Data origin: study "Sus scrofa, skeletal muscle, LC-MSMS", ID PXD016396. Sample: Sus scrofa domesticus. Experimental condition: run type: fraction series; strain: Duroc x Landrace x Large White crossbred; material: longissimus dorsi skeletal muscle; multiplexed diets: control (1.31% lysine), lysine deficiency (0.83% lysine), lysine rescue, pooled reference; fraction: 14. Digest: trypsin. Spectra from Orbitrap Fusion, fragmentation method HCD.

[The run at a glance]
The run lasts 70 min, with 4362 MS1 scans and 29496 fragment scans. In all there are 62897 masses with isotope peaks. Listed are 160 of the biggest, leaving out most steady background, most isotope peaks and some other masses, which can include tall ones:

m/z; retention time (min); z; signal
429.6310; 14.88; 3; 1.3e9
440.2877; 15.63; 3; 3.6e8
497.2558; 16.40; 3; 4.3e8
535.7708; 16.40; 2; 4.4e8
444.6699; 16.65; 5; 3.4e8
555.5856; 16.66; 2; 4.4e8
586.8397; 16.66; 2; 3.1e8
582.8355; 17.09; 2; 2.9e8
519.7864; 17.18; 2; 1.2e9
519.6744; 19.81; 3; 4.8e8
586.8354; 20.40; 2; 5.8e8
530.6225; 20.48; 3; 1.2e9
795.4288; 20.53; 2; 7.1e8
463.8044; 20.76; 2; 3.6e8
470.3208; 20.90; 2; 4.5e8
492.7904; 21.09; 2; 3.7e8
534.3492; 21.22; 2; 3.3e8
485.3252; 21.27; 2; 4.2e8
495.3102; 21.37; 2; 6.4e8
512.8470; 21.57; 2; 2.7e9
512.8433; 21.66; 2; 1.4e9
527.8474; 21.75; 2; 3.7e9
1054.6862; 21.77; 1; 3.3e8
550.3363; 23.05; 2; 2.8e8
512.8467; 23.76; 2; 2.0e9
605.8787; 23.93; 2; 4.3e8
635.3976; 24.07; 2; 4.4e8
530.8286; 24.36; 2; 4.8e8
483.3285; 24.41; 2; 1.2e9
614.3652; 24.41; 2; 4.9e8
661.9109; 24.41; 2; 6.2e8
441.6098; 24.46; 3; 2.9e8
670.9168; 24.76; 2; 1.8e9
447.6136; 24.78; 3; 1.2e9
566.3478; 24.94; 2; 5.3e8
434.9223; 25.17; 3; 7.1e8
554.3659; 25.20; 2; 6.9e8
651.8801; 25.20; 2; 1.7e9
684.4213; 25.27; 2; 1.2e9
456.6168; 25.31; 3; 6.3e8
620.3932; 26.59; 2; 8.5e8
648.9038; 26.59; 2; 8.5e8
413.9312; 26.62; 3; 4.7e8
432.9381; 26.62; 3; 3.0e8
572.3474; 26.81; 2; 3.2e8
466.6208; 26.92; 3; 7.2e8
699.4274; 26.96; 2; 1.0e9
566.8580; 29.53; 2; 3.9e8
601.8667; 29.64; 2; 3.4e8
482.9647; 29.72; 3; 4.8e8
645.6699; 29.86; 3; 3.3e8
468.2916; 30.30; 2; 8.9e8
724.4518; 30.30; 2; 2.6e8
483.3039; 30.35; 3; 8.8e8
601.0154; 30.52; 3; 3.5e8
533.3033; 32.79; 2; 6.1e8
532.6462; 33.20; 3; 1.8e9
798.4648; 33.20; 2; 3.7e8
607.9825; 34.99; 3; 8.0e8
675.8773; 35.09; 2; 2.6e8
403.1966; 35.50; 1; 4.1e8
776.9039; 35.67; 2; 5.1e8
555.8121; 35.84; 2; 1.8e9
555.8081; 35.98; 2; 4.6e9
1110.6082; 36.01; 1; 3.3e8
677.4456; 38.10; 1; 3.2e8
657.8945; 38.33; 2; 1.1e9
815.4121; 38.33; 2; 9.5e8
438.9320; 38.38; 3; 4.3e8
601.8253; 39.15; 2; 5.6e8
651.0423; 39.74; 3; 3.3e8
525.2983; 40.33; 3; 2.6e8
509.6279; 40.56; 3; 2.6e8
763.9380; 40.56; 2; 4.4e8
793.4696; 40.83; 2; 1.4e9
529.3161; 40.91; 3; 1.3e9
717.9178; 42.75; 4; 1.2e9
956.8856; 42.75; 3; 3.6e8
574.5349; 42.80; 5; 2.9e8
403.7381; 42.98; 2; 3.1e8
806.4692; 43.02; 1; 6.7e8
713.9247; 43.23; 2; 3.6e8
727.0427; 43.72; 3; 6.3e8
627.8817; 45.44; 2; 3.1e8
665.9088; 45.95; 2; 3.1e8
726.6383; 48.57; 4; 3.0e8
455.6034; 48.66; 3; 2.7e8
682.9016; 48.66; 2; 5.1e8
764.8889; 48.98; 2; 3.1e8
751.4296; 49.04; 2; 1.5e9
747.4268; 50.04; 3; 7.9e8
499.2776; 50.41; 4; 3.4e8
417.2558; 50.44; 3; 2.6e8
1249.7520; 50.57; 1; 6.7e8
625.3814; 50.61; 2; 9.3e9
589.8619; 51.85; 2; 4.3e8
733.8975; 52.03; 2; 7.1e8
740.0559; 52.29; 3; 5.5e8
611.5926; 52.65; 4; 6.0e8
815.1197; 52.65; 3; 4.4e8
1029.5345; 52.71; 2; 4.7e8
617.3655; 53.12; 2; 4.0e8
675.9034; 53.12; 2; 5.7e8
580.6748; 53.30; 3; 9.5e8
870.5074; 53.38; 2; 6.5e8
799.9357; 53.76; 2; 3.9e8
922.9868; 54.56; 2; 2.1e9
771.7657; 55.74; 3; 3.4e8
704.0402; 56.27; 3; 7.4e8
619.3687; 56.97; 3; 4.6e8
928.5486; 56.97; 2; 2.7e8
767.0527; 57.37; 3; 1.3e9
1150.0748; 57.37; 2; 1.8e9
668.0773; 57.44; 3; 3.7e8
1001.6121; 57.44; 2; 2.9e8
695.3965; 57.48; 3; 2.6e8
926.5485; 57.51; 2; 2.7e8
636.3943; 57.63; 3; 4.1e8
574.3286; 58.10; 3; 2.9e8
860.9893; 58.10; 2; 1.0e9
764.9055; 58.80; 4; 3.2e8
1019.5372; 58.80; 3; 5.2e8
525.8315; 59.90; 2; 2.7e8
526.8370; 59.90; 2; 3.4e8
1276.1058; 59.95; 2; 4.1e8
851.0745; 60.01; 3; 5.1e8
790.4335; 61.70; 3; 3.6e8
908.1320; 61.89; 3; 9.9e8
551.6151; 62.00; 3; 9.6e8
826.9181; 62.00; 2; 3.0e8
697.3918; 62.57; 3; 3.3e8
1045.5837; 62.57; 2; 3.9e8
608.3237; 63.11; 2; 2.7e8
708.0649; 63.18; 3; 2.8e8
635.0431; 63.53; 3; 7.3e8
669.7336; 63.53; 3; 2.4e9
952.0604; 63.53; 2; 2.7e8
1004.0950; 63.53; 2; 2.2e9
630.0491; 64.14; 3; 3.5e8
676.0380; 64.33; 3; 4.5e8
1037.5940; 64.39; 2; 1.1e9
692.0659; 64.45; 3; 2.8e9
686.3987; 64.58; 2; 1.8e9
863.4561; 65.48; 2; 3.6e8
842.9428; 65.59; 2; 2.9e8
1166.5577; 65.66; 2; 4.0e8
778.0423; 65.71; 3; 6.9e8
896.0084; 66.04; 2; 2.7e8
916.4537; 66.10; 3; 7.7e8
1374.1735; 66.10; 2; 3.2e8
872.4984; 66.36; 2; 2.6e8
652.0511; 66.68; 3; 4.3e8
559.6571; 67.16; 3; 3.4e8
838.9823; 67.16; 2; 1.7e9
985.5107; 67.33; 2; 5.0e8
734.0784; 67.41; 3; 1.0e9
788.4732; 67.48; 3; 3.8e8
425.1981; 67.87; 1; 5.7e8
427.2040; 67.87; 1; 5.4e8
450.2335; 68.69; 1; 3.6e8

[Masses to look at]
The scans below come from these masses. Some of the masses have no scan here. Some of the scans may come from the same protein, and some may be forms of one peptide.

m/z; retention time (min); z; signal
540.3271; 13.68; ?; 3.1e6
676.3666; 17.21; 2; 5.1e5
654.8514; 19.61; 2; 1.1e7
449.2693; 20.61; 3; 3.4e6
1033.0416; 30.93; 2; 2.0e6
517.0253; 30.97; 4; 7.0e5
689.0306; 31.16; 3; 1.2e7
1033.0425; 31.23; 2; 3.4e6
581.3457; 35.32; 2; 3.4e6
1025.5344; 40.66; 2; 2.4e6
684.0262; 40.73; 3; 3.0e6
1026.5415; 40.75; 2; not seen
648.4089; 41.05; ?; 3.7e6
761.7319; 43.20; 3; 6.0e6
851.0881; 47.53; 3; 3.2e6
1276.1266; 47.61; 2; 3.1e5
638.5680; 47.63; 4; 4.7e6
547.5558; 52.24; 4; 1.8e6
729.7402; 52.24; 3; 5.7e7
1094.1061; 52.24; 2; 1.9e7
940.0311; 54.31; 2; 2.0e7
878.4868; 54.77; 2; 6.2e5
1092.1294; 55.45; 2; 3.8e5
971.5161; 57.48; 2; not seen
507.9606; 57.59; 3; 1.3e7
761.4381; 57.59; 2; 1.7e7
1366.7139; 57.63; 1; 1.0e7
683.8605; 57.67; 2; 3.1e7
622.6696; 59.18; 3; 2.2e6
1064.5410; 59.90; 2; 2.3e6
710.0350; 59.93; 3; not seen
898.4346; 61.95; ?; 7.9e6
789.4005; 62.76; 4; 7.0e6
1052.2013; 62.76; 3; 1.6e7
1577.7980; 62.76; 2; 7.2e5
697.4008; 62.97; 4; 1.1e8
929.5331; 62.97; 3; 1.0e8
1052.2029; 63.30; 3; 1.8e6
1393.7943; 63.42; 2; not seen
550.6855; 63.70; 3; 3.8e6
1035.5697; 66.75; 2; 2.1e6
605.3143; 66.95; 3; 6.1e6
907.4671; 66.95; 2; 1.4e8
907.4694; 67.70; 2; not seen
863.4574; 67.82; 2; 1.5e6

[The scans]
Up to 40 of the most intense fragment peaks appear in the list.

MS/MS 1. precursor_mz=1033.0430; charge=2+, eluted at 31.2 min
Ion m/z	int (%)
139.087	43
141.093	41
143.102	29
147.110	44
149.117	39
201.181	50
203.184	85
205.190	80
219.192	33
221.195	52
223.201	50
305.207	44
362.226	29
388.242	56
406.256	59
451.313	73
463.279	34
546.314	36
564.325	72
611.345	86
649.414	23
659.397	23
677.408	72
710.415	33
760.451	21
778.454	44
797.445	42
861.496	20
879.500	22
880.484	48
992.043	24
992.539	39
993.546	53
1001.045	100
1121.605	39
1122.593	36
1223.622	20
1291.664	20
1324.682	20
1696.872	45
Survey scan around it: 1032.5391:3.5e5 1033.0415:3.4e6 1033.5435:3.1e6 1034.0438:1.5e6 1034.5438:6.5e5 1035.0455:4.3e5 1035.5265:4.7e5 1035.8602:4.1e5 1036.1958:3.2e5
Best match: [iTRAQ8plex]-TGTLTTNQM[Oxidation]SVC[Carbamidomethyl]K[iTRAQ8plex]
Conf.: very high, 99%
Annotation:
406.256  b1+
451.313  y1+
463.279  b2+
546.314  b3-H2O+
564.325  b3+
611.345  y2+
649.414  a4+
659.397  b4-H2O+
677.408  b4+
710.415  y3+
760.451  b5-H2O+
778.454  b5+
797.445  y4+
861.496  b6-H2O+
879.500  b6+
880.484  y5-CH4SO+
993.546  b7+
1001.045  prec-CH4SO++
1121.605  b8+
1223.622  y8-CH4SO+
1291.664  b10-CH4SO+

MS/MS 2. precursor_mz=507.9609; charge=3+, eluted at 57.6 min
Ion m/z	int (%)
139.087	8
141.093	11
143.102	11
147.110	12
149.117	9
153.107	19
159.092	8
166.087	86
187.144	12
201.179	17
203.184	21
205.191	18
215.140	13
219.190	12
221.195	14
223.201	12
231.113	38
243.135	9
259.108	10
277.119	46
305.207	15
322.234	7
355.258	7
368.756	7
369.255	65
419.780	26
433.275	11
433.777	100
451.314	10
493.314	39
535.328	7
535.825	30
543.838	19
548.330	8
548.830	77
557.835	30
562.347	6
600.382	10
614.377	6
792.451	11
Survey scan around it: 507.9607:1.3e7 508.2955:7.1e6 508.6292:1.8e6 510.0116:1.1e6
Best match: [iTRAQ8plex]-K[iTRAQ8plex]EFTLEF
Conf.: very high, 98%
Annotation:
166.087  y1+
277.119  y2-H2O+
369.255  b1++
433.777  b2++
548.830  b4-H2O++
557.835  b4++
614.377  b5++

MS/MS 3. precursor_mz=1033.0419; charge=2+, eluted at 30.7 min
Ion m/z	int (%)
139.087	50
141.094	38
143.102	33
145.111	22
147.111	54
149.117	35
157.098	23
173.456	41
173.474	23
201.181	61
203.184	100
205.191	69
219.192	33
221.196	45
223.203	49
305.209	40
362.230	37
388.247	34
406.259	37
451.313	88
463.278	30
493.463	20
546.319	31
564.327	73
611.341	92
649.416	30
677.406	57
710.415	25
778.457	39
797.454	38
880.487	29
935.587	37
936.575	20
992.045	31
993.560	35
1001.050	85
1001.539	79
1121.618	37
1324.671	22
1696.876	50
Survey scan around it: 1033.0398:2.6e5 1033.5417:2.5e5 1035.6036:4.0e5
The same precursor as scan 1 and at about the same time. Shared peaks include that scan's b4+, b5+, b7+, b8+, y1+, y2+, y3+ and y4+.
Best match: [iTRAQ8plex]-TGTLTTNQM[Oxidation]SVC[Carbamidomethyl]K[iTRAQ8plex]
Conf.: very high, 99%
Annotation:
305.209  tag ion
406.259  b1+
451.313  y1+
463.278  b2+
546.319  b3-H2O+
564.327  b3+
611.341  y2+
649.416  a4+
677.406  b4+
710.415  y3+
778.457  b5+
797.454  y4+
880.487  y5-CH4SO+
993.560  b7+
1001.050  prec-CH4SO++
1121.618  b8+
1324.671  y9-CH4SO+

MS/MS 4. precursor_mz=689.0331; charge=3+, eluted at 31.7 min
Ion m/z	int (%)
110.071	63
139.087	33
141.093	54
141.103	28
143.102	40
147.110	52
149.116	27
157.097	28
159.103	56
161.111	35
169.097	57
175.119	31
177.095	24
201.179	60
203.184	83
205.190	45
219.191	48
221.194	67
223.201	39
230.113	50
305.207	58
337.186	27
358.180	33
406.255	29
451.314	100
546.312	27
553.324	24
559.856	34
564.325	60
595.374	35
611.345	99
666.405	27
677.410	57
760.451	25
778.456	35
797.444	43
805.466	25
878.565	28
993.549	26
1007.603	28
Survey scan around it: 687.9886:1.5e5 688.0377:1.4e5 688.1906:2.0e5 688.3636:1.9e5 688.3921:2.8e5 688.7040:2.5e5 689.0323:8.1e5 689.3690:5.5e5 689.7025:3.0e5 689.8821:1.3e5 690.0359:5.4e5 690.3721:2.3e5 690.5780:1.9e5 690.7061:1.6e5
The same neutral mass as scan 1, at another charge and at about the same time. Shared peaks include scan 1's b1+, b3+, b4+, b5+, b7+, y1+, y2+ and y4+.
Best match: [iTRAQ8plex]-TGTLTTNQM[Oxidation]SVC[Carbamidomethyl]K[iTRAQ8plex]
Conf.: very high, 99%
Annotation:
406.255  b1+
451.314  y1+
546.312  b3-H2O+
564.325  b3+
611.345  y2+
677.410  b4+
760.451  b5-H2O+
778.456  b5+
797.444  y4+
993.549  b7+

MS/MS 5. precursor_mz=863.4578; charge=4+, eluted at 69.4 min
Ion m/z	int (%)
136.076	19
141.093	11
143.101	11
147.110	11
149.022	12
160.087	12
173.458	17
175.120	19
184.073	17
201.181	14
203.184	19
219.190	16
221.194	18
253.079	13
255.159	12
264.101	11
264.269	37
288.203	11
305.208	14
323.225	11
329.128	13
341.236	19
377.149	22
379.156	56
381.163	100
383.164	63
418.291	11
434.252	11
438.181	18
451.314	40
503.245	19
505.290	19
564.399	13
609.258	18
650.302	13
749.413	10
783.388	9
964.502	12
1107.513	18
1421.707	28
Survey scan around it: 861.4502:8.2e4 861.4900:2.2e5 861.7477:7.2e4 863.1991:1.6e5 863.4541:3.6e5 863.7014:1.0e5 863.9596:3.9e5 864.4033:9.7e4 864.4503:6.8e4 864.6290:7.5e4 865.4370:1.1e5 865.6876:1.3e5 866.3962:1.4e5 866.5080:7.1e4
Best match: [iTRAQ8plex]-VEGDIC[Carbamidomethyl]LLNEFSITGSTYAPEGEVLK[iTRAQ8plex] picked at isotope +1
Conf.: low, 45%
Annotation:
136.076  immonium Y
451.314  y1+
564.399  y2+
749.413  y11++
1421.707  y23-H2O++

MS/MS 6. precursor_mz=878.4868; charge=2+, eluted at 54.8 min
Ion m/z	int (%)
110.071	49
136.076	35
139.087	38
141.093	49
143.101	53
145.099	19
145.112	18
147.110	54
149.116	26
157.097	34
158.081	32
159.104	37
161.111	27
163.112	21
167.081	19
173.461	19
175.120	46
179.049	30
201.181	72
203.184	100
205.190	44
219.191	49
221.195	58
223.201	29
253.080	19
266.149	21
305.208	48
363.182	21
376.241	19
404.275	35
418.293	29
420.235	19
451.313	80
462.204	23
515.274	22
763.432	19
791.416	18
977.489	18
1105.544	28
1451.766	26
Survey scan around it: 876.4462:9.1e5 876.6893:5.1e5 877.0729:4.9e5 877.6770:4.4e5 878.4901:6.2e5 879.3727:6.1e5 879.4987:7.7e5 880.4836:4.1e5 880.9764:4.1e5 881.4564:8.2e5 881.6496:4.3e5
Best match: [iTRAQ8plex]-LD[Dehydrated]EFGEQLSK[iTRAQ8plex]
Conf.: very low, 20%
Close rivals: [iTRAQ8plex]-LDE[Dehydrated]FGEQLSK[iTRAQ8plex] (very low, 15%)
The doubt is over which residue is modified.
Annotation (top candidate):
305.208  tag ion
418.293  b1+
451.313  y1+
791.416  b4+
977.489  b6+
1105.544  b7+

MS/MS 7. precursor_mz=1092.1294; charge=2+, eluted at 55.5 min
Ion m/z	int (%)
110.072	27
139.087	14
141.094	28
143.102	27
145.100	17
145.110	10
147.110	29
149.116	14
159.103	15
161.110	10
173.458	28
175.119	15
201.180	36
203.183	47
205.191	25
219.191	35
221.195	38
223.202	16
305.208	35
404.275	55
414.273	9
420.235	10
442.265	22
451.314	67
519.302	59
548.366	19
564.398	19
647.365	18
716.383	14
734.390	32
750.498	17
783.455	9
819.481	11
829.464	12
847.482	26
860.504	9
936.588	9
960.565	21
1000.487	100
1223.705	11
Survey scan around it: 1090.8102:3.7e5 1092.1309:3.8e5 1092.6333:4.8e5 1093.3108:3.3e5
Best match: [iTRAQ8plex]-VDQSILTGESVSVIK[iTRAQ8plex]
Conf.: very high, 99%
Annotation:
305.208  tag ion
404.275  b1+
442.265  int. QSIL
451.314  y1+
519.302  b2+
564.398  y2+
647.365  b3+
716.383  b4-H2O+
734.390  b4+
750.498  y4+
819.481  a5+
829.464  b5-H2O+
847.482  b5+
936.588  y6+
960.565  b6+
1223.705  y9+

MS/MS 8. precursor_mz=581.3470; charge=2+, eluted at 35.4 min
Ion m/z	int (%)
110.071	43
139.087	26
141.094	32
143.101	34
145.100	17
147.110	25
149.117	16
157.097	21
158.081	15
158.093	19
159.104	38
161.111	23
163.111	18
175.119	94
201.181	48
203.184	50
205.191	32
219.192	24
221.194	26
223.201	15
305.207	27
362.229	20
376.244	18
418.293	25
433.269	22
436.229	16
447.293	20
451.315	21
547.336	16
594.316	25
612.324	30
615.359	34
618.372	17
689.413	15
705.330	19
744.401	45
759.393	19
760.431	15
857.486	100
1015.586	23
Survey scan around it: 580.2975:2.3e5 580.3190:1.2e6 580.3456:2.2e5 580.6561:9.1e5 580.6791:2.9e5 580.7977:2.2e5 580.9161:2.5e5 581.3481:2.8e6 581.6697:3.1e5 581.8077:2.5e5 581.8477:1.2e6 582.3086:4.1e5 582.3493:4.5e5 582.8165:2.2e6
Best match: [iTRAQ8plex]-LEAAAQVR
Conf.: very high, 99%
Annotation:
158.093  y1-NH3+
175.119  y1+
418.293  b1+
547.336  b2+
615.359  y6+
618.372  b3+
689.413  b4+
744.401  y7+

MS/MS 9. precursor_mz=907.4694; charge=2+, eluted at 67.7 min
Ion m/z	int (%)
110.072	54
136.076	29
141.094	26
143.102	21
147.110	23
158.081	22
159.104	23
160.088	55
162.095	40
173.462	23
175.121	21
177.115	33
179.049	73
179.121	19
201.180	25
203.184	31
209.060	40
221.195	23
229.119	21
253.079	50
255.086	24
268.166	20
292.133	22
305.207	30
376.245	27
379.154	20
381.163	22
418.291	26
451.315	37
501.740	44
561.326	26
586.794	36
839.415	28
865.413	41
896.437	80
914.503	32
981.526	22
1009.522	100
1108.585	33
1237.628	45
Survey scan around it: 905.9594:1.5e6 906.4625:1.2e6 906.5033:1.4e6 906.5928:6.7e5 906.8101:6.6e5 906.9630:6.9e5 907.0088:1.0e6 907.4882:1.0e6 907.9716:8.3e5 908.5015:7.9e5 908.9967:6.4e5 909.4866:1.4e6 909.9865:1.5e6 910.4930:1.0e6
Best match: [iTRAQ8plex]-AGQYDGLVELATIC[Carbamidomethyl]
Conf.: very high, 99%
Annotation:
136.076  immonium Y
179.049  y1+
292.133  y2+
376.245  b1+
561.326  b3+
839.415  b5+
896.437  b6+
981.526  a7+
1009.522  b7+
1108.585  b8+
1237.628  b9+

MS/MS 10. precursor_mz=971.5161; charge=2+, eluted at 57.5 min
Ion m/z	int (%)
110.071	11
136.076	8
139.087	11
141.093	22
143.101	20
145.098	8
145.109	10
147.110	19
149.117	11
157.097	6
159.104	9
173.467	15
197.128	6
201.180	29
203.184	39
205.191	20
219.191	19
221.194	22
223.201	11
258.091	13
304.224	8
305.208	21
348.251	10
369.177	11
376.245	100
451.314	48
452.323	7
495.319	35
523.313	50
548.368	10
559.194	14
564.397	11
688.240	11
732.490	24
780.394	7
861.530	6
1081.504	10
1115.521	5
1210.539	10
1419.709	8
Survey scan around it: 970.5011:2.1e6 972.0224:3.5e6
Best match: [iTRAQ8plex]-AFPC[Carbamidomethyl]WDEPAIK[iTRAQ8plex]
Conf.: very high, 99%
Annotation:
305.208  tag ion
348.251  a1+
376.245  b1+
451.314  y1+
495.319  a2+
523.313  b2+
559.194  int. PC[Carbamidomethyl]WD
564.397  y2+
732.490  y4+
780.394  b4+
861.530  y5+
1081.504  b6+
1210.539  b7+
1419.709  y9+

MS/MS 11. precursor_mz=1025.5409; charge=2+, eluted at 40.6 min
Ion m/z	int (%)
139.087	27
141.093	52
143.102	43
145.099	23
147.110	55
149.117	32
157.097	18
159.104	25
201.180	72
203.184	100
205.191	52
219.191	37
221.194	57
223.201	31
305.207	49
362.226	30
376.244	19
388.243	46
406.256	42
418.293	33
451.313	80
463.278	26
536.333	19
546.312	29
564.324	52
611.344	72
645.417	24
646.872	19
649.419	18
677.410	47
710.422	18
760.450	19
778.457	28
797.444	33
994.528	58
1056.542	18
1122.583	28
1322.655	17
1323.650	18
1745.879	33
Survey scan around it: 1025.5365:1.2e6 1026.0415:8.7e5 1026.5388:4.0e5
Compared with scan 3, the neutral mass is about 15.00 Da lighter. Shared peaks include scan 3's b2+, b3+, b4+, b5+, y1+, y2+, y3+ and y4+.
Best match: [iTRAQ8plex]-TGTLTTN[Deamidated]QMSVC[Carbamidomethyl]K[iTRAQ8plex]
Conf.: very high, 98%
Annotation:
406.256  b1+
451.313  y1+
463.278  b2+
536.333  a3+
546.312  b3-H2O+
564.324  b3+
611.344  y2+
677.410  b4+
710.422  y3+
760.450  b5-H2O+
778.457  b5+
797.444  y4+
994.528  b7+
1056.542  y6+
1122.583  b8+
1322.655  b10-H2O+
1323.650  b10-H2O+ isotope

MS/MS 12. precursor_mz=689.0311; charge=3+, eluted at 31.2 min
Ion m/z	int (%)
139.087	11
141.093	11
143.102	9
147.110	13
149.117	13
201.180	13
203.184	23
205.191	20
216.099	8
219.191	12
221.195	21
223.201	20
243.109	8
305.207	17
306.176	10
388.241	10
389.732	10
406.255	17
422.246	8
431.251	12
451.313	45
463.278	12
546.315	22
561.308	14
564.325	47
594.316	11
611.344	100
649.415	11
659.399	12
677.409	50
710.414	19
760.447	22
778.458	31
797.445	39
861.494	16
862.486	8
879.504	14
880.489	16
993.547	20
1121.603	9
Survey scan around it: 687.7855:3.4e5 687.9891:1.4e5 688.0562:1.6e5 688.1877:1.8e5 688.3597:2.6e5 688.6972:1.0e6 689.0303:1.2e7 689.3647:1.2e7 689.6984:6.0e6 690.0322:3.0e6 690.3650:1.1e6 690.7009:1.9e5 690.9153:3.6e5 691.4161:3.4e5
Same neutral mass as scan 1, at another charge and at about the same time. The peaks in common include that scan's b5+, b6+, b7+, b8+, y1+, y2+, y3+ and y4+.
Best match: [iTRAQ8plex]-TGTLTTNQM[Oxidation]SVC[Carbamidomethyl]K[iTRAQ8plex]
Conf.: very high, 99%
Annotation:
216.099  int. TN
243.109  int. NQ
306.176  y2++
406.255  b1+
451.313  y1+
463.278  b2+
546.315  b3-H2O+
564.325  b3+
594.316  y2-NH3+
611.344  y2+
649.415  a4+
659.399  b4-H2O+
677.409  b4+
710.414  y3+
760.447  b5-H2O+
778.458  b5+
797.445  y4+
861.494  b6-H2O+
879.504  b6+
993.547  b7+
1121.603  b8+

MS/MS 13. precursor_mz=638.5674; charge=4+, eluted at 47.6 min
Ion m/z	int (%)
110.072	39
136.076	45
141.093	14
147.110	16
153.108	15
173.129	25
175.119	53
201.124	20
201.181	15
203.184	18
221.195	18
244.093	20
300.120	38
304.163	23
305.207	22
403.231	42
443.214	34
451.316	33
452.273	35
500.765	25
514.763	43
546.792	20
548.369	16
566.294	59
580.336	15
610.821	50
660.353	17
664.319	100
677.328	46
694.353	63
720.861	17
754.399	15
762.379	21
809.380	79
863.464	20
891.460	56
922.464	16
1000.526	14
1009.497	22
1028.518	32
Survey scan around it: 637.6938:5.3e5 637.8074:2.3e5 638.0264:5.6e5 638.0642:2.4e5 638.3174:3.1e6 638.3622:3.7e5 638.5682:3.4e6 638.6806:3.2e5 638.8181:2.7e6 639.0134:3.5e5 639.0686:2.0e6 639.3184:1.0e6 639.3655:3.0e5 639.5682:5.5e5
Best match: [iTRAQ8plex]-FQSSHHPSDITSLDQYVER picked at isotope +1
Conf.: very high, 99%
Annotation:
110.072  immonium H
136.076  immonium Y
173.129  int. SL-CO
175.119  y1+
201.124  int. SL
244.093  int. DQ
300.120  int. PSD
304.163  y2+
403.231  y3+
443.214  b9+++
452.273  b1+
514.763  b6++
566.294  y4+
580.336  b2+
664.319  b9++
677.328  y5-NH3+
694.353  y5+
720.861  b10++
754.399  b4+
762.379  b11-H2O++
809.380  y6+
863.464  a5+
891.460  b5+
922.464  y7+
1000.526  a6+
1009.497  y8+
1028.518  b6+

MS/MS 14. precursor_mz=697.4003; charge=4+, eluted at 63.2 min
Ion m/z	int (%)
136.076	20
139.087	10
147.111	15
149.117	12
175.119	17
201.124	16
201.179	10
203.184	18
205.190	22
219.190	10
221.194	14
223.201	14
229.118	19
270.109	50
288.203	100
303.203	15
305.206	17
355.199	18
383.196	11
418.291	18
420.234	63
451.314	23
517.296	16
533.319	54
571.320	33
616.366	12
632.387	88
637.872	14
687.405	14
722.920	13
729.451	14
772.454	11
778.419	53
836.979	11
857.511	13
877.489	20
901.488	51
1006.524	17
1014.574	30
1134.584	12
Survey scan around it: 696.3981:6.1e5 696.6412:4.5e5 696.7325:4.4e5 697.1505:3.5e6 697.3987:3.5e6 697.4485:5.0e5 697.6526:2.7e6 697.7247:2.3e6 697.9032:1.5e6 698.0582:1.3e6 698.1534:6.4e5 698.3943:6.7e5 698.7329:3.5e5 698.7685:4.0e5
Best match: [iTRAQ8plex]-DIVPGDIVEVAVGDK[iTRAQ8plex]VPADLR picked at isotope +1
Conf.: low, 50%
Close rivals: [iTRAQ8plex]-DIVPGDIVEVAVGDK[iTRAQ8plex]VPADIR picked at isotope +1 (low, 50%)
I/L variants: identical fragment masses.
Annotation (top candidate):
175.119  y1+
201.124  int. DI-CO
229.118  int. DI
270.109  int. PGD
288.203  y2+
420.234  b1+
533.319  b2+
571.320  y5+
632.387  b3+
637.872  y9++
687.405  y10++
722.920  y11++
729.451  b4+
772.454  y12++
836.979  y13++
901.488  b6+
1014.574  b7+

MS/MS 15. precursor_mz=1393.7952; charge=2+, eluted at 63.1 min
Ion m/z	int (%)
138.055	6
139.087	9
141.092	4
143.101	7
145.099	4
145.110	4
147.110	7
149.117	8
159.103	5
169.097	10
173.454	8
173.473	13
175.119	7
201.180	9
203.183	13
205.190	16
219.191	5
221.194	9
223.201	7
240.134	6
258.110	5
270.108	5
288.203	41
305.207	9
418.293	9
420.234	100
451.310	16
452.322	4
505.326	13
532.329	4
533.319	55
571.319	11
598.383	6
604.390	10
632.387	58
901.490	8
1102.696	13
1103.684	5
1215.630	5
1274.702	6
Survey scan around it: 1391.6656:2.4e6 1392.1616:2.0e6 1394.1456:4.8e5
Best match: [iTRAQ8plex]-DIVPGDIVEVAVGDK[iTRAQ8plex]VPADLR picked at isotope +1
Conf.: low, 45%
Close rivals: [iTRAQ8plex]-DIVPGDIVEVAVGDK[iTRAQ8plex]VPADIR picked at isotope +1 (low, 45%)
I/L variants: identical fragment masses.
Annotation (top candidate):
169.097  int. PA
175.119  y1+
270.108  int. PGD
288.203  y2+
420.234  b1+
505.326  a2+
533.319  b2+
571.319  y5+
604.390  a3+
632.387  b3+
901.490  b6+
1102.696  y7+

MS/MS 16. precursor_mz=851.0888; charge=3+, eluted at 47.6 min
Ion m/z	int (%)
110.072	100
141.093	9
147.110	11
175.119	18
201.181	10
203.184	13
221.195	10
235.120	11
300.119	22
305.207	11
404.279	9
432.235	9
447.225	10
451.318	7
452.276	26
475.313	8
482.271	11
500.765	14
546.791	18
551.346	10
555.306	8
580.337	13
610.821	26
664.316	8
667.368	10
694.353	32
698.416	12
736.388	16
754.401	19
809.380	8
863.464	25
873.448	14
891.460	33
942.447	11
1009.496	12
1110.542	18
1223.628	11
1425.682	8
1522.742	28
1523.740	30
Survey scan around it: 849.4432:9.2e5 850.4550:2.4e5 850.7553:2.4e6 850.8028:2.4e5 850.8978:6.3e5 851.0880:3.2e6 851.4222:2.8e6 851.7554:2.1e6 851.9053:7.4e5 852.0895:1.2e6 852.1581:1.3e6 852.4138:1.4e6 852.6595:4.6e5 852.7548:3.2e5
Best match: [iTRAQ8plex]-FQSSHHPSDITSLDQYVER picked at isotope +1
Conf.: very high, 99%
Annotation:
110.072  immonium H
175.119  y1+
235.120  int. HP
300.119  int. PSD
452.276  b1+
580.337  b2+
664.316  b9++
667.368  b3+
694.353  y5+
736.388  b4-H2O+
754.401  b4+
809.380  y6+
863.464  a5+
873.448  b5-H2O+
891.460  b5+
942.447  y16++
1009.496  y8+
1110.542  y9+
1223.628  y10+
1425.682  y12+
1522.742  y13+
1523.740  b11-H2O+

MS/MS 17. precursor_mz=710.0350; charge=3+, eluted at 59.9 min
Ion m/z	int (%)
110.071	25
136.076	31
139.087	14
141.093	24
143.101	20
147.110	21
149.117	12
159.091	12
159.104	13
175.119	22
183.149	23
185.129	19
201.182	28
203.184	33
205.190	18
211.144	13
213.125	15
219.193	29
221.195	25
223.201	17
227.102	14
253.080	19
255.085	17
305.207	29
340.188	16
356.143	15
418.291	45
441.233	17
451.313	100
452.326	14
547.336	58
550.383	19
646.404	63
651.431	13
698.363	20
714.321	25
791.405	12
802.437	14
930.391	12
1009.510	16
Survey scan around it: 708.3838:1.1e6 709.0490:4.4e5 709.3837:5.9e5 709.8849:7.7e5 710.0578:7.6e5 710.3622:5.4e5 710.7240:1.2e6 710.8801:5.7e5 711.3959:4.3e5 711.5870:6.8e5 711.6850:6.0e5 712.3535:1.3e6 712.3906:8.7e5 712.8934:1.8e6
Best match: [iTRAQ8plex]-LEVPLEVNSEGYMTSR
Conf.: high, 90%
Annotation:
136.076  immonium Y
175.119  y1+
418.291  b1+
547.336  b2+
646.404  b3+
714.321  y6+
930.391  y8+

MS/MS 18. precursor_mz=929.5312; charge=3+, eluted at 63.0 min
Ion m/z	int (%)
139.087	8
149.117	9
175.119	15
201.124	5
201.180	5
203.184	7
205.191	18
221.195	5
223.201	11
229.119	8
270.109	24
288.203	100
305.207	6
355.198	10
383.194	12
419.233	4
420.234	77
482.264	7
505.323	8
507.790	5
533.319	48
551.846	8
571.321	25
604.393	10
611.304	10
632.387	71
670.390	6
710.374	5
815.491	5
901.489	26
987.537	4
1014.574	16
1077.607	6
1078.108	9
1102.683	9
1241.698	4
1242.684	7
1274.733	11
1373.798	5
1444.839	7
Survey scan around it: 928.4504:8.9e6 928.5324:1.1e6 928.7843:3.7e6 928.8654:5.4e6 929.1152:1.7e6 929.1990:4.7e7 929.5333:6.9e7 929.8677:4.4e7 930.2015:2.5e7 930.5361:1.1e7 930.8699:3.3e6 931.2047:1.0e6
Best match: [iTRAQ8plex]-DIVPGDIVEVAVGDK[iTRAQ8plex]VPADLR picked at isotope +1
Conf.: low, 50%
Close rivals: [iTRAQ8plex]-DIVPGDIVEVAVGDK[iTRAQ8plex]VPADIR picked at isotope +1 (low, 50%)
I/L variants: identical fragment masses.
Annotation (top candidate):
175.119  y1+
201.124  int. DI-CO
229.119  int. DI
270.109  int. PGD
288.203  y2+
383.194  int. PGDI
420.234  b1+
505.323  a2+
533.319  b2+
551.846  y7++
571.321  y5+
604.393  a3+
611.304  int. PGDIVE
632.387  b3+
670.390  y6+
901.489  b6+
1014.574  b7+
1077.607  y18++
1078.108  y18++ isotope
1102.683  y7+
1242.684  b9+
1274.733  y9+
1373.798  y10+
1444.839  y11+

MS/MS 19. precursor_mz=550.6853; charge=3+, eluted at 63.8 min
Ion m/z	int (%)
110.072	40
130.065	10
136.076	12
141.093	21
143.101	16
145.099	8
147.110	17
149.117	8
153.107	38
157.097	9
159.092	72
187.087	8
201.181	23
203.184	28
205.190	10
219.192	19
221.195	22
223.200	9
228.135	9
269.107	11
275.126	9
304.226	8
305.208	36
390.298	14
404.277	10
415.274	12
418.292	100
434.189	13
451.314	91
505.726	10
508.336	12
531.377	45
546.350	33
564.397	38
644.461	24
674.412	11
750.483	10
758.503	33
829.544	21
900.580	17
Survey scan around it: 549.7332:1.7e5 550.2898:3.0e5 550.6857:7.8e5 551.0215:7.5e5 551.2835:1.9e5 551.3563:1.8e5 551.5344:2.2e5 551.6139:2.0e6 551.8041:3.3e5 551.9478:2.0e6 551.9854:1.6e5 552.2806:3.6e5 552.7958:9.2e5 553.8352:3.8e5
Best match: [iTRAQ8plex]-ILLNAAWLK[iTRAQ8plex]
Conf.: very high, 99%
Annotation:
159.092  immonium W
390.298  a1+
418.292  b1+
451.314  y1+
531.377  b2+
564.397  y2+
644.461  b3+
750.483  y3+
758.503  b4+
829.544  b5+
900.580  b6+

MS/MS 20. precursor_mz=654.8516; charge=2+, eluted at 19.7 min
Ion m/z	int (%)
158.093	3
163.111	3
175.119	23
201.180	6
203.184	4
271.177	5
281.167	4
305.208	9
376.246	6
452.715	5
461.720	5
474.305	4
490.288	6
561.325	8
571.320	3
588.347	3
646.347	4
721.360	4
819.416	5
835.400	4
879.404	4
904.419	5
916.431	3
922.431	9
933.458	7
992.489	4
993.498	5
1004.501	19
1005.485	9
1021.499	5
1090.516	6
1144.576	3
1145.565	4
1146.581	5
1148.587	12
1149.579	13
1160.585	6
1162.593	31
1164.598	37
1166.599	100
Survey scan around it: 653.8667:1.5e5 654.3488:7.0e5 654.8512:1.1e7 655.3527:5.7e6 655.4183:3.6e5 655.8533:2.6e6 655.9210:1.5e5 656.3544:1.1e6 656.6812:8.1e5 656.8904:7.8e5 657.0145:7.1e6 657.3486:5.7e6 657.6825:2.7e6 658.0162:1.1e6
Best match: [iTRAQ8plex]-ANAC[Carbamidomethyl]NSVIR
Conf.: very high, 99%
Annotation:
158.093  y1-NH3+
175.119  y1+
271.177  y2-NH3+
376.246  b1+
474.305  y4+
490.288  b2+
561.325  b3+
571.320  y5-NH3+
588.347  y5+
646.347  prec-NH3++
721.360  b4+
819.416  y7+
835.400  b5+
904.419  b6-H2O+
916.431  y8-NH3+
922.431  b6+
933.458  y8+
1021.499  b7+

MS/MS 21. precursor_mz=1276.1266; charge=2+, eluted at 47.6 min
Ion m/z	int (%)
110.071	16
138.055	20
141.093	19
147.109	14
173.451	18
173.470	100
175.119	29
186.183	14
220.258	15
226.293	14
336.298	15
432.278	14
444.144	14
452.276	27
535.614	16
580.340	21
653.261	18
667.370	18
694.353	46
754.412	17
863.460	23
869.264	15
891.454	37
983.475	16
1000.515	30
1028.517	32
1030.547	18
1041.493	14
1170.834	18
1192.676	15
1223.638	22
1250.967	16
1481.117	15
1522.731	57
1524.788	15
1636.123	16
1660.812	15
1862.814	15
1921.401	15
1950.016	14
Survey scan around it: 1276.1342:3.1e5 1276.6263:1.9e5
Best match: [iTRAQ8plex]-FQSSHHPSDITSLDQYVER picked at isotope +1
Conf.: very high, 99%
Annotation:
110.071  immonium H
175.119  y1+
452.276  b1+
580.340  b2+
667.370  b3+
694.353  y5+
754.412  b4+
863.460  a5+
891.454  b5+
1028.517  b6+
1041.493  y18-NH3++
1223.638  y10+
1522.731  y13+

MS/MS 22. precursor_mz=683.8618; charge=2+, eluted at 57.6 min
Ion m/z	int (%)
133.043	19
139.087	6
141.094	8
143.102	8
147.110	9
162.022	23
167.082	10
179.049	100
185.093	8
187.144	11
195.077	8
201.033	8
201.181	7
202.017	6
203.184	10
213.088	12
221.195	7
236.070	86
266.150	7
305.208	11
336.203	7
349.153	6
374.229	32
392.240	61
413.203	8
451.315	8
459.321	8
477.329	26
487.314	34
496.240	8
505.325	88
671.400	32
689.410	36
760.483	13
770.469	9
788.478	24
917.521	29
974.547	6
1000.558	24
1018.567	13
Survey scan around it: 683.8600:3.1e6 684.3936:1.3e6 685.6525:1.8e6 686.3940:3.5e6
Best match: [iTRAQ8plex]-SLPSVETLGC[Carbamidomethyl]
Conf.: very high, 99%
Annotation:
133.043  immonium C(cam)
167.082  int. PS-H2O
179.049  y1+
185.093  int. PS
236.070  y2+
349.153  y3+
392.240  b1+
413.203  int. PSVE
477.329  a2+
487.314  b2-H2O+
505.325  b2+
671.400  b4-H2O+
689.410  b4+
760.483  a5+
770.469  b5-H2O+
788.478  b5+
917.521  b6+
1000.558  b7-H2O+
1018.567  b7+

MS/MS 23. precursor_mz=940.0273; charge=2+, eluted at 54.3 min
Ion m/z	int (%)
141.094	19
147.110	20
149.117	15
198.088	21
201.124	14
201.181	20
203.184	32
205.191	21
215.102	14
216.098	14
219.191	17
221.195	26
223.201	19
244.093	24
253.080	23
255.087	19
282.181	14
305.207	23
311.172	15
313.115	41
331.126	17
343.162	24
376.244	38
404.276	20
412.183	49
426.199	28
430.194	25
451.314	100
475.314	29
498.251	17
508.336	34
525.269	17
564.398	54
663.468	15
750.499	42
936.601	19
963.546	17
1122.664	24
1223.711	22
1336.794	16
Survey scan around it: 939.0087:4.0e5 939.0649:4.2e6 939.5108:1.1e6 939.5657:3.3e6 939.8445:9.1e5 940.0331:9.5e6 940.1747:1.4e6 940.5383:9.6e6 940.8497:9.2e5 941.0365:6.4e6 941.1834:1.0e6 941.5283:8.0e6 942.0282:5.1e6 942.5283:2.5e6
Against scan 7, the neutral mass is about 304.20 Da lighter. Recurring here: that scan's y1+, y2+, y4+, y6+ and y9+. Moved by the same mass: that scan's b2+ to 215.102, b3+ to 343.162, b4+ to 430.194.
Best match: VDQSILTGESVSVIK[iTRAQ8plex]
Conf.: very high, 99%
Annotation:
198.088  int. QS-H2O
201.124  int. SI
215.102  b2+
216.098  int. QS
244.093  int. DQ
313.115  int. DQS-H2O
331.126  int. DQS
343.162  b3+
412.183  b4-H2O+
430.194  b4+
451.314  y1+
525.269  b5-H2O+
564.398  y2+
663.468  y3+
750.499  y4+
936.601  y6+
1122.664  y8+
1223.711  y9+
1336.794  y10+

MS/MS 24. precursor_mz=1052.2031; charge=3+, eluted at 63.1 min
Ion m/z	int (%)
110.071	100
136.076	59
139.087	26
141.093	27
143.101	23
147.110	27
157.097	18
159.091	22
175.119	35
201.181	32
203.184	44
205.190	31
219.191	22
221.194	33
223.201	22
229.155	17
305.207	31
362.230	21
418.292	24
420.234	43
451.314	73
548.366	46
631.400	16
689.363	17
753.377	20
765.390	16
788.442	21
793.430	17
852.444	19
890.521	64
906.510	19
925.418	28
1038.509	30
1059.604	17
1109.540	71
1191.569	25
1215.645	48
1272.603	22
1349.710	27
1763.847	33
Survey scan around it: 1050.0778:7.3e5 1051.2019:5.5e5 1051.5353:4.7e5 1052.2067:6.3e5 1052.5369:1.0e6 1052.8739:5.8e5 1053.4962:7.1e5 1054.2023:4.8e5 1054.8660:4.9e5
Best match: [iTRAQ8plex]-TTEEC[Carbamidomethyl]LAYFGVSETTGLTPDQVK[iTRAQ8plex]
Conf.: high, 90%
Annotation:
136.076  immonium Y
451.314  y1+
765.390  b4+
890.521  y5+
925.418  b5+
1038.509  b6+
1109.540  b7+
1272.603  b8+

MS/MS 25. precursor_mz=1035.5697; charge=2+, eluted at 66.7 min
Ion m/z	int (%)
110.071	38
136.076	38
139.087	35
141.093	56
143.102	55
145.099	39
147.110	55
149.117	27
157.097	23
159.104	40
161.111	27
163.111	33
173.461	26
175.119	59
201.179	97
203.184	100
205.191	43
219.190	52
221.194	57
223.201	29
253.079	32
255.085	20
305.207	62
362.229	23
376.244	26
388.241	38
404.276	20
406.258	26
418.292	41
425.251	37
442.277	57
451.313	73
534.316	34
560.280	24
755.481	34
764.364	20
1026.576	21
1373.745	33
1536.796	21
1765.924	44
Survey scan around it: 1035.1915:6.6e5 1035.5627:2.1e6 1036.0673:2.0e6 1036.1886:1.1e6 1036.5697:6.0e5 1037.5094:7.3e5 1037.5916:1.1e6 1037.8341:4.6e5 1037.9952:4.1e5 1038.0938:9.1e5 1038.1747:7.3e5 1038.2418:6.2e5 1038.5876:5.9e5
Best match: [iTRAQ8plex]-TQYSSAMLESLLPGIR
Conf.: high, 90%
Annotation:
136.076  immonium Y
175.119  y1+
406.258  b1+
425.251  y4-NH3+
442.277  y4+
534.316  b2+
755.481  y7+
1026.576  prec-H2O++
1373.745  y13+
1536.796  y14+
1765.924  b14-NH3+

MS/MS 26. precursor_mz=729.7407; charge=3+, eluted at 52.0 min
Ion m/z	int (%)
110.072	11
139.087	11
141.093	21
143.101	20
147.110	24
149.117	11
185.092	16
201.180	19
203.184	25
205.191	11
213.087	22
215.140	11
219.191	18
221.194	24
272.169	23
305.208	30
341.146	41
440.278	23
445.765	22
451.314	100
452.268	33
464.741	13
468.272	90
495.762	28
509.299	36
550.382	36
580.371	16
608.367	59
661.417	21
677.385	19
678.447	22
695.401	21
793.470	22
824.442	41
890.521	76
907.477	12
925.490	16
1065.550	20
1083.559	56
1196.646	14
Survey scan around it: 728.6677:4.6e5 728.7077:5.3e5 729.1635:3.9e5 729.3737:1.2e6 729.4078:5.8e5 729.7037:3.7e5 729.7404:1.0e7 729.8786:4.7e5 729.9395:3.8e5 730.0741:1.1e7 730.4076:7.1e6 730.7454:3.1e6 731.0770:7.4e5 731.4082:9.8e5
Best match: [iTRAQ8plex]-FGVSETTGLTPDQVK[iTRAQ8plex]
Conf.: very high, 99%
Annotation:
185.092  int. PD-CO
213.087  int. PD
215.140  int. LT
341.146  int. PDQ
445.765  y5++
451.314  y1+
509.299  b2+
550.382  y2+
580.371  a3+
608.367  b3+
661.417  y3-NH3+
677.385  b4-H2O+
678.447  y3+
695.401  b4+
793.470  y4+
824.442  b5+
890.521  y5+
907.477  b6-H2O+
925.490  b6+
1065.550  b8-H2O+
1083.559  b8+
1196.646  b9+

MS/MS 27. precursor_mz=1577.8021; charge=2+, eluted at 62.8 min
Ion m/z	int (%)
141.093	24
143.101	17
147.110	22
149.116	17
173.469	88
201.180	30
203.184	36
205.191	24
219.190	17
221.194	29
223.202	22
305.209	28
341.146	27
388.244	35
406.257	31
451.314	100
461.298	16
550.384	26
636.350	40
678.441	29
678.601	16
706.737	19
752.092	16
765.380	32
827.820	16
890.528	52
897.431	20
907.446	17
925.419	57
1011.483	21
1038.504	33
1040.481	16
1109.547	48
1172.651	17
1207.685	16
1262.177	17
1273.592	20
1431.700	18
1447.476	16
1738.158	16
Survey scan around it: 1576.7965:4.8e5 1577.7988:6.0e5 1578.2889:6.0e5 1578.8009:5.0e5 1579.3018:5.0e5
The same neutral mass as scan 24, at another charge and at about the same time. Recurring here: that scan's b4+, b5+, b6+, b7+, y1+ and y5+.
Best match: [iTRAQ8plex]-TTEEC[Carbamidomethyl]LAYFGVSETTGLTPDQVK[iTRAQ8plex]
Conf.: high, 90%
Annotation:
305.209  tag ion
341.146  int. PDQ
406.257  b1+
451.314  y1+
550.384  y2+
636.350  b3+
678.441  y3+
765.380  b4+
890.528  y5+
897.431  a5+
925.419  b5+
1038.504  b6+
1109.547  b7+

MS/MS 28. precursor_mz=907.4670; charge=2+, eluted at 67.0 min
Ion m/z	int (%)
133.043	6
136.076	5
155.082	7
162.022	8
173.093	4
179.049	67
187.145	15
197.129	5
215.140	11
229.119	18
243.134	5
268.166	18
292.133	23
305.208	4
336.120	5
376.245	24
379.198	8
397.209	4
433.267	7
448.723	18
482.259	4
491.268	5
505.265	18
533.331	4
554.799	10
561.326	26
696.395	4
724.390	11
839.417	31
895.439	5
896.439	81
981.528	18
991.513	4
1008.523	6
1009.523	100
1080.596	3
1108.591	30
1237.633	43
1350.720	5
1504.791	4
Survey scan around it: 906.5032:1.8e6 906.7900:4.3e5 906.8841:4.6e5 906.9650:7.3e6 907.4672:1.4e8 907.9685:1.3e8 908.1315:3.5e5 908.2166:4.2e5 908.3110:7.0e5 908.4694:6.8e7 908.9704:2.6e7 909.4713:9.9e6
The same precursor as scan 9. The peaks in common include that scan's b3+, b5+, b6+, b7+, b8+, b9+, y1+ and y2+.
Best match: [iTRAQ8plex]-AGQYDGLVELATIC[Carbamidomethyl]
Conf.: very high, 99%
Annotation:
133.043  immonium C(cam)
136.076  immonium Y
155.082  int. AT-H2O
173.093  int. AT
179.049  y1+
187.145  int. TI-CO
197.129  int. TI-H2O
215.140  int. TI
229.119  int. VE
243.134  int. EL
292.133  y2+
336.120  int. YDG
376.245  b1+
433.267  b2+
533.331  a3+
561.326  b3+
696.395  a4+
724.390  b4+
839.417  b5+
896.439  b6+
981.528  a7+
991.513  b7-H2O+
1009.523  b7+
1080.596  a8+
1108.591  b8+
1237.633  b9+
1350.720  b10+
1504.791  b12-H2O+

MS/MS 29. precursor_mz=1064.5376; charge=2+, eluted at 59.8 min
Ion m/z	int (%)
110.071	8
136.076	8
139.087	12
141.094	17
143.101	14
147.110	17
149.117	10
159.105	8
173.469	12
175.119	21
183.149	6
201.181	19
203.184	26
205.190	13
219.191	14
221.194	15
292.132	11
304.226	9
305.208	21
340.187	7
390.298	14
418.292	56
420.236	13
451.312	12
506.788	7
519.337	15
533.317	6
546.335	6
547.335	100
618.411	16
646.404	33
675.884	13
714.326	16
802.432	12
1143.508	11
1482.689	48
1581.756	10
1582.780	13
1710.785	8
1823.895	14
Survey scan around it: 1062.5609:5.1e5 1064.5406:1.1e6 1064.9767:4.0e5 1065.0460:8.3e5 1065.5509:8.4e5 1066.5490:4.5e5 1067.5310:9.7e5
Same neutral mass as scan 17, at another charge and at about the same time. Recurring here: that scan's b1+, b2+, b3+, y1+ and y6+.
Best match: [iTRAQ8plex]-LEVPLEVNSEGYMTSR
Conf.: high, 90%
Annotation:
136.076  immonium Y
175.119  y1+
340.187  int. PLE
390.298  a1+
418.292  b1+
519.337  a2+
547.335  b2+
618.411  a3+
646.404  b3+
714.326  y6+
1143.508  y10+
1482.689  y13+
1581.756  y14+
1710.785  y15+

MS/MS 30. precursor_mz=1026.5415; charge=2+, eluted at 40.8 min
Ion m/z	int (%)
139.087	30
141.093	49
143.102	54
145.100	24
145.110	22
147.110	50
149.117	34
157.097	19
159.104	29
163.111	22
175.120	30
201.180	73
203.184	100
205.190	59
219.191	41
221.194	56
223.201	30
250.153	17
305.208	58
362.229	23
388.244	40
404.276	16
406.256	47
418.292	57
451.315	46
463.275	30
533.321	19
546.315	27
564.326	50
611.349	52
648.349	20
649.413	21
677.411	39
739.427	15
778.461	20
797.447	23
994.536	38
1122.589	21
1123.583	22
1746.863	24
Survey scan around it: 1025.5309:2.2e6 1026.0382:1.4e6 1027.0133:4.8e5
Best match: [iTRAQ8plex]-TGTLTTN[Deamidated]QMSVC[Carbamidomethyl]K[iTRAQ8plex] picked at isotope +2
Conf.: high, 90%
Annotation:
406.256  b1+
451.315  y1+
463.275  b2+
546.315  b3-H2O+
564.326  b3+
611.349  y2+
649.413  a4+
677.411  b4+
778.461  b5+
797.447  y4+
994.536  b7+
1122.589  b8+

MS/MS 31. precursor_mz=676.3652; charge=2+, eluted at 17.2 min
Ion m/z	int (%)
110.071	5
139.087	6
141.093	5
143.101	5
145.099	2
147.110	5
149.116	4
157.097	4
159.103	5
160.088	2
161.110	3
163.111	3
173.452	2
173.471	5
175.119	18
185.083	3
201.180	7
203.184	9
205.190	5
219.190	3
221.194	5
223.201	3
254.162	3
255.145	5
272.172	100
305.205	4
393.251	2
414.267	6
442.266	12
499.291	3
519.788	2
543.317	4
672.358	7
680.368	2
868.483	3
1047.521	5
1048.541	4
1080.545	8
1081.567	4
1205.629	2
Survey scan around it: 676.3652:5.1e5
Best match: [iTRAQ8plex]-HTEPVPDPR
Conf.: very high, 99%
Annotation:
110.071  immonium H
175.119  y1+
254.162  y2-H2O+
255.145  y2-NH3+
272.172  y2+
442.266  b1+
543.317  b2+
672.358  b3+
680.368  y6+
868.483  b5+
1080.545  b7+

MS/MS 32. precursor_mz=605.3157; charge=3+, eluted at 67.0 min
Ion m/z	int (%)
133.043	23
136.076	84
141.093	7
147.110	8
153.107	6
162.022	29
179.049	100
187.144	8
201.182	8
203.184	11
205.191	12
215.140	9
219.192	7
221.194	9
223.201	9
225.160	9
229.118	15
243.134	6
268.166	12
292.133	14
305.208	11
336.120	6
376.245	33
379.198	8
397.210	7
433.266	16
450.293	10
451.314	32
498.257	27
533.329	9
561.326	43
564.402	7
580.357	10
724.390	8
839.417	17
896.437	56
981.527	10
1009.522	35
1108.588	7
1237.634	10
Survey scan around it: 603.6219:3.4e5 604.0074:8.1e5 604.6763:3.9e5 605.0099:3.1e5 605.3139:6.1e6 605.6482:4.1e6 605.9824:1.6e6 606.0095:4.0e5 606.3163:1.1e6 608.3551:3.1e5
Same neutral mass as scan 9, at another charge. Shared peaks include that scan's b3+, b5+, b6+, b7+, b8+, b9+, y1+ and y2+.
Best match: [iTRAQ8plex]-AGQYDGLVELATIC[Carbamidomethyl]
Conf.: very high, 99%
Annotation:
133.043  immonium C(cam)
136.076  immonium Y
179.049  y1+
187.144  int. TI-CO
215.140  int. TI
229.118  int. VE
243.134  int. EL
292.133  y2+
336.120  int. YDG
376.245  b1+
433.266  b2+
533.329  a3+
561.326  b3+
724.390  b4+
839.417  b5+
896.437  b6+
981.527  a7+
1009.522  b7+
1108.588  b8+
1237.634  b9+

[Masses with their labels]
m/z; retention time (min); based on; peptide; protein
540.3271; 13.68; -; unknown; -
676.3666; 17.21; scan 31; [iTRAQ8plex]-HTEPVPDPR; ATP2A1
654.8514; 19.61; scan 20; [iTRAQ8plex]-ANAC[Carbamidomethyl]NSVIR; ATP2A1
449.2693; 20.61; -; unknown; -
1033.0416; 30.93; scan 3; [iTRAQ8plex]-TGTLTTNQM[Oxidation]SVC[Carbamidomethyl]K[iTRAQ8plex]; ATP2A1
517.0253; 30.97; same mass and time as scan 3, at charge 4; [iTRAQ8plex]-TGTLTTNQM[Oxidation]SVC[Carbamidomethyl]K[iTRAQ8plex]; ATP2A1
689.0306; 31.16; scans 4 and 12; [iTRAQ8plex]-TGTLTTNQM[Oxidation]SVC[Carbamidomethyl]K[iTRAQ8plex]; ATP2A1
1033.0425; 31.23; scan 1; [iTRAQ8plex]-TGTLTTNQM[Oxidation]SVC[Carbamidomethyl]K[iTRAQ8plex]; ATP2A1
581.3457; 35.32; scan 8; [iTRAQ8plex]-LEAAAQVR; NPEPPS
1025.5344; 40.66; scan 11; [iTRAQ8plex]-TGTLTTN[Deamidated]QMSVC[Carbamidomethyl]K[iTRAQ8plex]; ATP2A1
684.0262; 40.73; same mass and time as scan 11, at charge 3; [iTRAQ8plex]-TGTLTTN[Deamidated]QMSVC[Carbamidomethyl]K[iTRAQ8plex]; ATP2A1
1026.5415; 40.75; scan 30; [iTRAQ8plex]-TGTLTTN[Deamidated]QMSVC[Carbamidomethyl]K[iTRAQ8plex] picked at isotope +2; ATP2A1
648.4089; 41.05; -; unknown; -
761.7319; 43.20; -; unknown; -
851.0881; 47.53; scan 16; [iTRAQ8plex]-FQSSHHPSDITSLDQYVER picked at isotope +1; HSP90B1
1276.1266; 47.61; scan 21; [iTRAQ8plex]-FQSSHHPSDITSLDQYVER picked at isotope +1; HSP90B1
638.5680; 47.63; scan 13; [iTRAQ8plex]-FQSSHHPSDITSLDQYVER picked at isotope +1; HSP90B1
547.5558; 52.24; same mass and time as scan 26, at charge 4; [iTRAQ8plex]-FGVSETTGLTPDQVK[iTRAQ8plex]; ATP2A1
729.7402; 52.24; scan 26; [iTRAQ8plex]-FGVSETTGLTPDQVK[iTRAQ8plex]; ATP2A1
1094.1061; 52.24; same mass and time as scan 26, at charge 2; [iTRAQ8plex]-FGVSETTGLTPDQVK[iTRAQ8plex]; ATP2A1
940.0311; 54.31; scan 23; VDQSILTGESVSVIK[iTRAQ8plex]; ATP2A1
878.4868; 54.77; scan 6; [iTRAQ8plex]-LD[Dehydrated]EFGEQLSK[iTRAQ8plex] (only a guess); ATP2A1, if the peptide is right
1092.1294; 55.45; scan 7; [iTRAQ8plex]-VDQSILTGESVSVIK[iTRAQ8plex]; ATP2A1
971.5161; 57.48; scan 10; [iTRAQ8plex]-AFPC[Carbamidomethyl]WDEPAIK[iTRAQ8plex]; NPEPPS
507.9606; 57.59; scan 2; [iTRAQ8plex]-K[iTRAQ8plex]EFTLEF; ATP2A1 (or a close relative)
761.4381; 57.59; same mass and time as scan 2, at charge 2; [iTRAQ8plex]-K[iTRAQ8plex]EFTLEF; ATP2A1 (or a close relative)
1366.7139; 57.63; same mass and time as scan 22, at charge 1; [iTRAQ8plex]-SLPSVETLGC[Carbamidomethyl]; ATP2A1 (or a close relative)
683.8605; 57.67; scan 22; [iTRAQ8plex]-SLPSVETLGC[Carbamidomethyl]; ATP2A1 (or a close relative)
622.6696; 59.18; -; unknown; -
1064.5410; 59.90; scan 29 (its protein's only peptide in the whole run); [iTRAQ8plex]-LEVPLEVNSEGYMTSR; BCAM (rests on one peptide)
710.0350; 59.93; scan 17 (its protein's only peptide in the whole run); [iTRAQ8plex]-LEVPLEVNSEGYMTSR; BCAM (rests on one peptide)
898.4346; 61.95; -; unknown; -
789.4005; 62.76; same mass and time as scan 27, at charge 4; [iTRAQ8plex]-TTEEC[Carbamidomethyl]LAYFGVSETTGLTPDQVK[iTRAQ8plex]; ATP2A1
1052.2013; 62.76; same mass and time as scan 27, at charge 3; [iTRAQ8plex]-TTEEC[Carbamidomethyl]LAYFGVSETTGLTPDQVK[iTRAQ8plex]; ATP2A1
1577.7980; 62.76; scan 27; [iTRAQ8plex]-TTEEC[Carbamidomethyl]LAYFGVSETTGLTPDQVK[iTRAQ8plex]; ATP2A1
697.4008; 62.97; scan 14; [iTRAQ8plex]-DIVPGDIVEVAVGDK[iTRAQ8plex]VPADLR picked at isotope +1 (I or L uncertain); ATP2A1
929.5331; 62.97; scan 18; [iTRAQ8plex]-DIVPGDIVEVAVGDK[iTRAQ8plex]VPADLR picked at isotope +1 (I or L uncertain); ATP2A1
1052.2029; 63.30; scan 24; [iTRAQ8plex]-TTEEC[Carbamidomethyl]LAYFGVSETTGLTPDQVK[iTRAQ8plex]; ATP2A1
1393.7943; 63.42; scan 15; [iTRAQ8plex]-DIVPGDIVEVAVGDK[iTRAQ8plex]VPADLR picked at isotope +1 (I or L uncertain); ATP2A1
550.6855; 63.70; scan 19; [iTRAQ8plex]-ILLNAAWLK[iTRAQ8plex]; NPEPPS
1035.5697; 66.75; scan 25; [iTRAQ8plex]-TQYSSAMLESLLPGIR; NPEPPS
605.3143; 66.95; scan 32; [iTRAQ8plex]-AGQYDGLVELATIC[Carbamidomethyl]; ATP2A1
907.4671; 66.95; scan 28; [iTRAQ8plex]-AGQYDGLVELATIC[Carbamidomethyl]; ATP2A1
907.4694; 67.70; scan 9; [iTRAQ8plex]-AGQYDGLVELATIC[Carbamidomethyl]; ATP2A1
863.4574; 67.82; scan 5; [iTRAQ8plex]-VEGDIC[Carbamidomethyl]LLNEFSITGSTYAPEGEVLK[iTRAQ8plex] picked at isotope +1 (only a guess); ATP2A1, if the peptide is right

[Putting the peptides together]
- Scans 1, 2, 3, 4, 7, 9, 11, 12, 14, 15, 18, 20, 22, 23, 24, 26, 27, 28, 30, 31 and 32: 10 peptides of Calcium-transporting ATPase (ATP2A1, A0A8D1AY45). These scans cover residues 8-30, 144-164, 175-198, 335-344, 353-365, 404-417, 468-476 and 481-487 of its 1078 residues. 2 of the peptides could also come from a close relative. Scans 5 and 6 may belong here too.
- Scans 8, 10, 19 and 25: 4 peptides of Aminopeptidase (NPEPPS, A0A8D1IV89). These scans cover residues 82-89, 212-222, 616-631 and 916-924 of its 944 residues.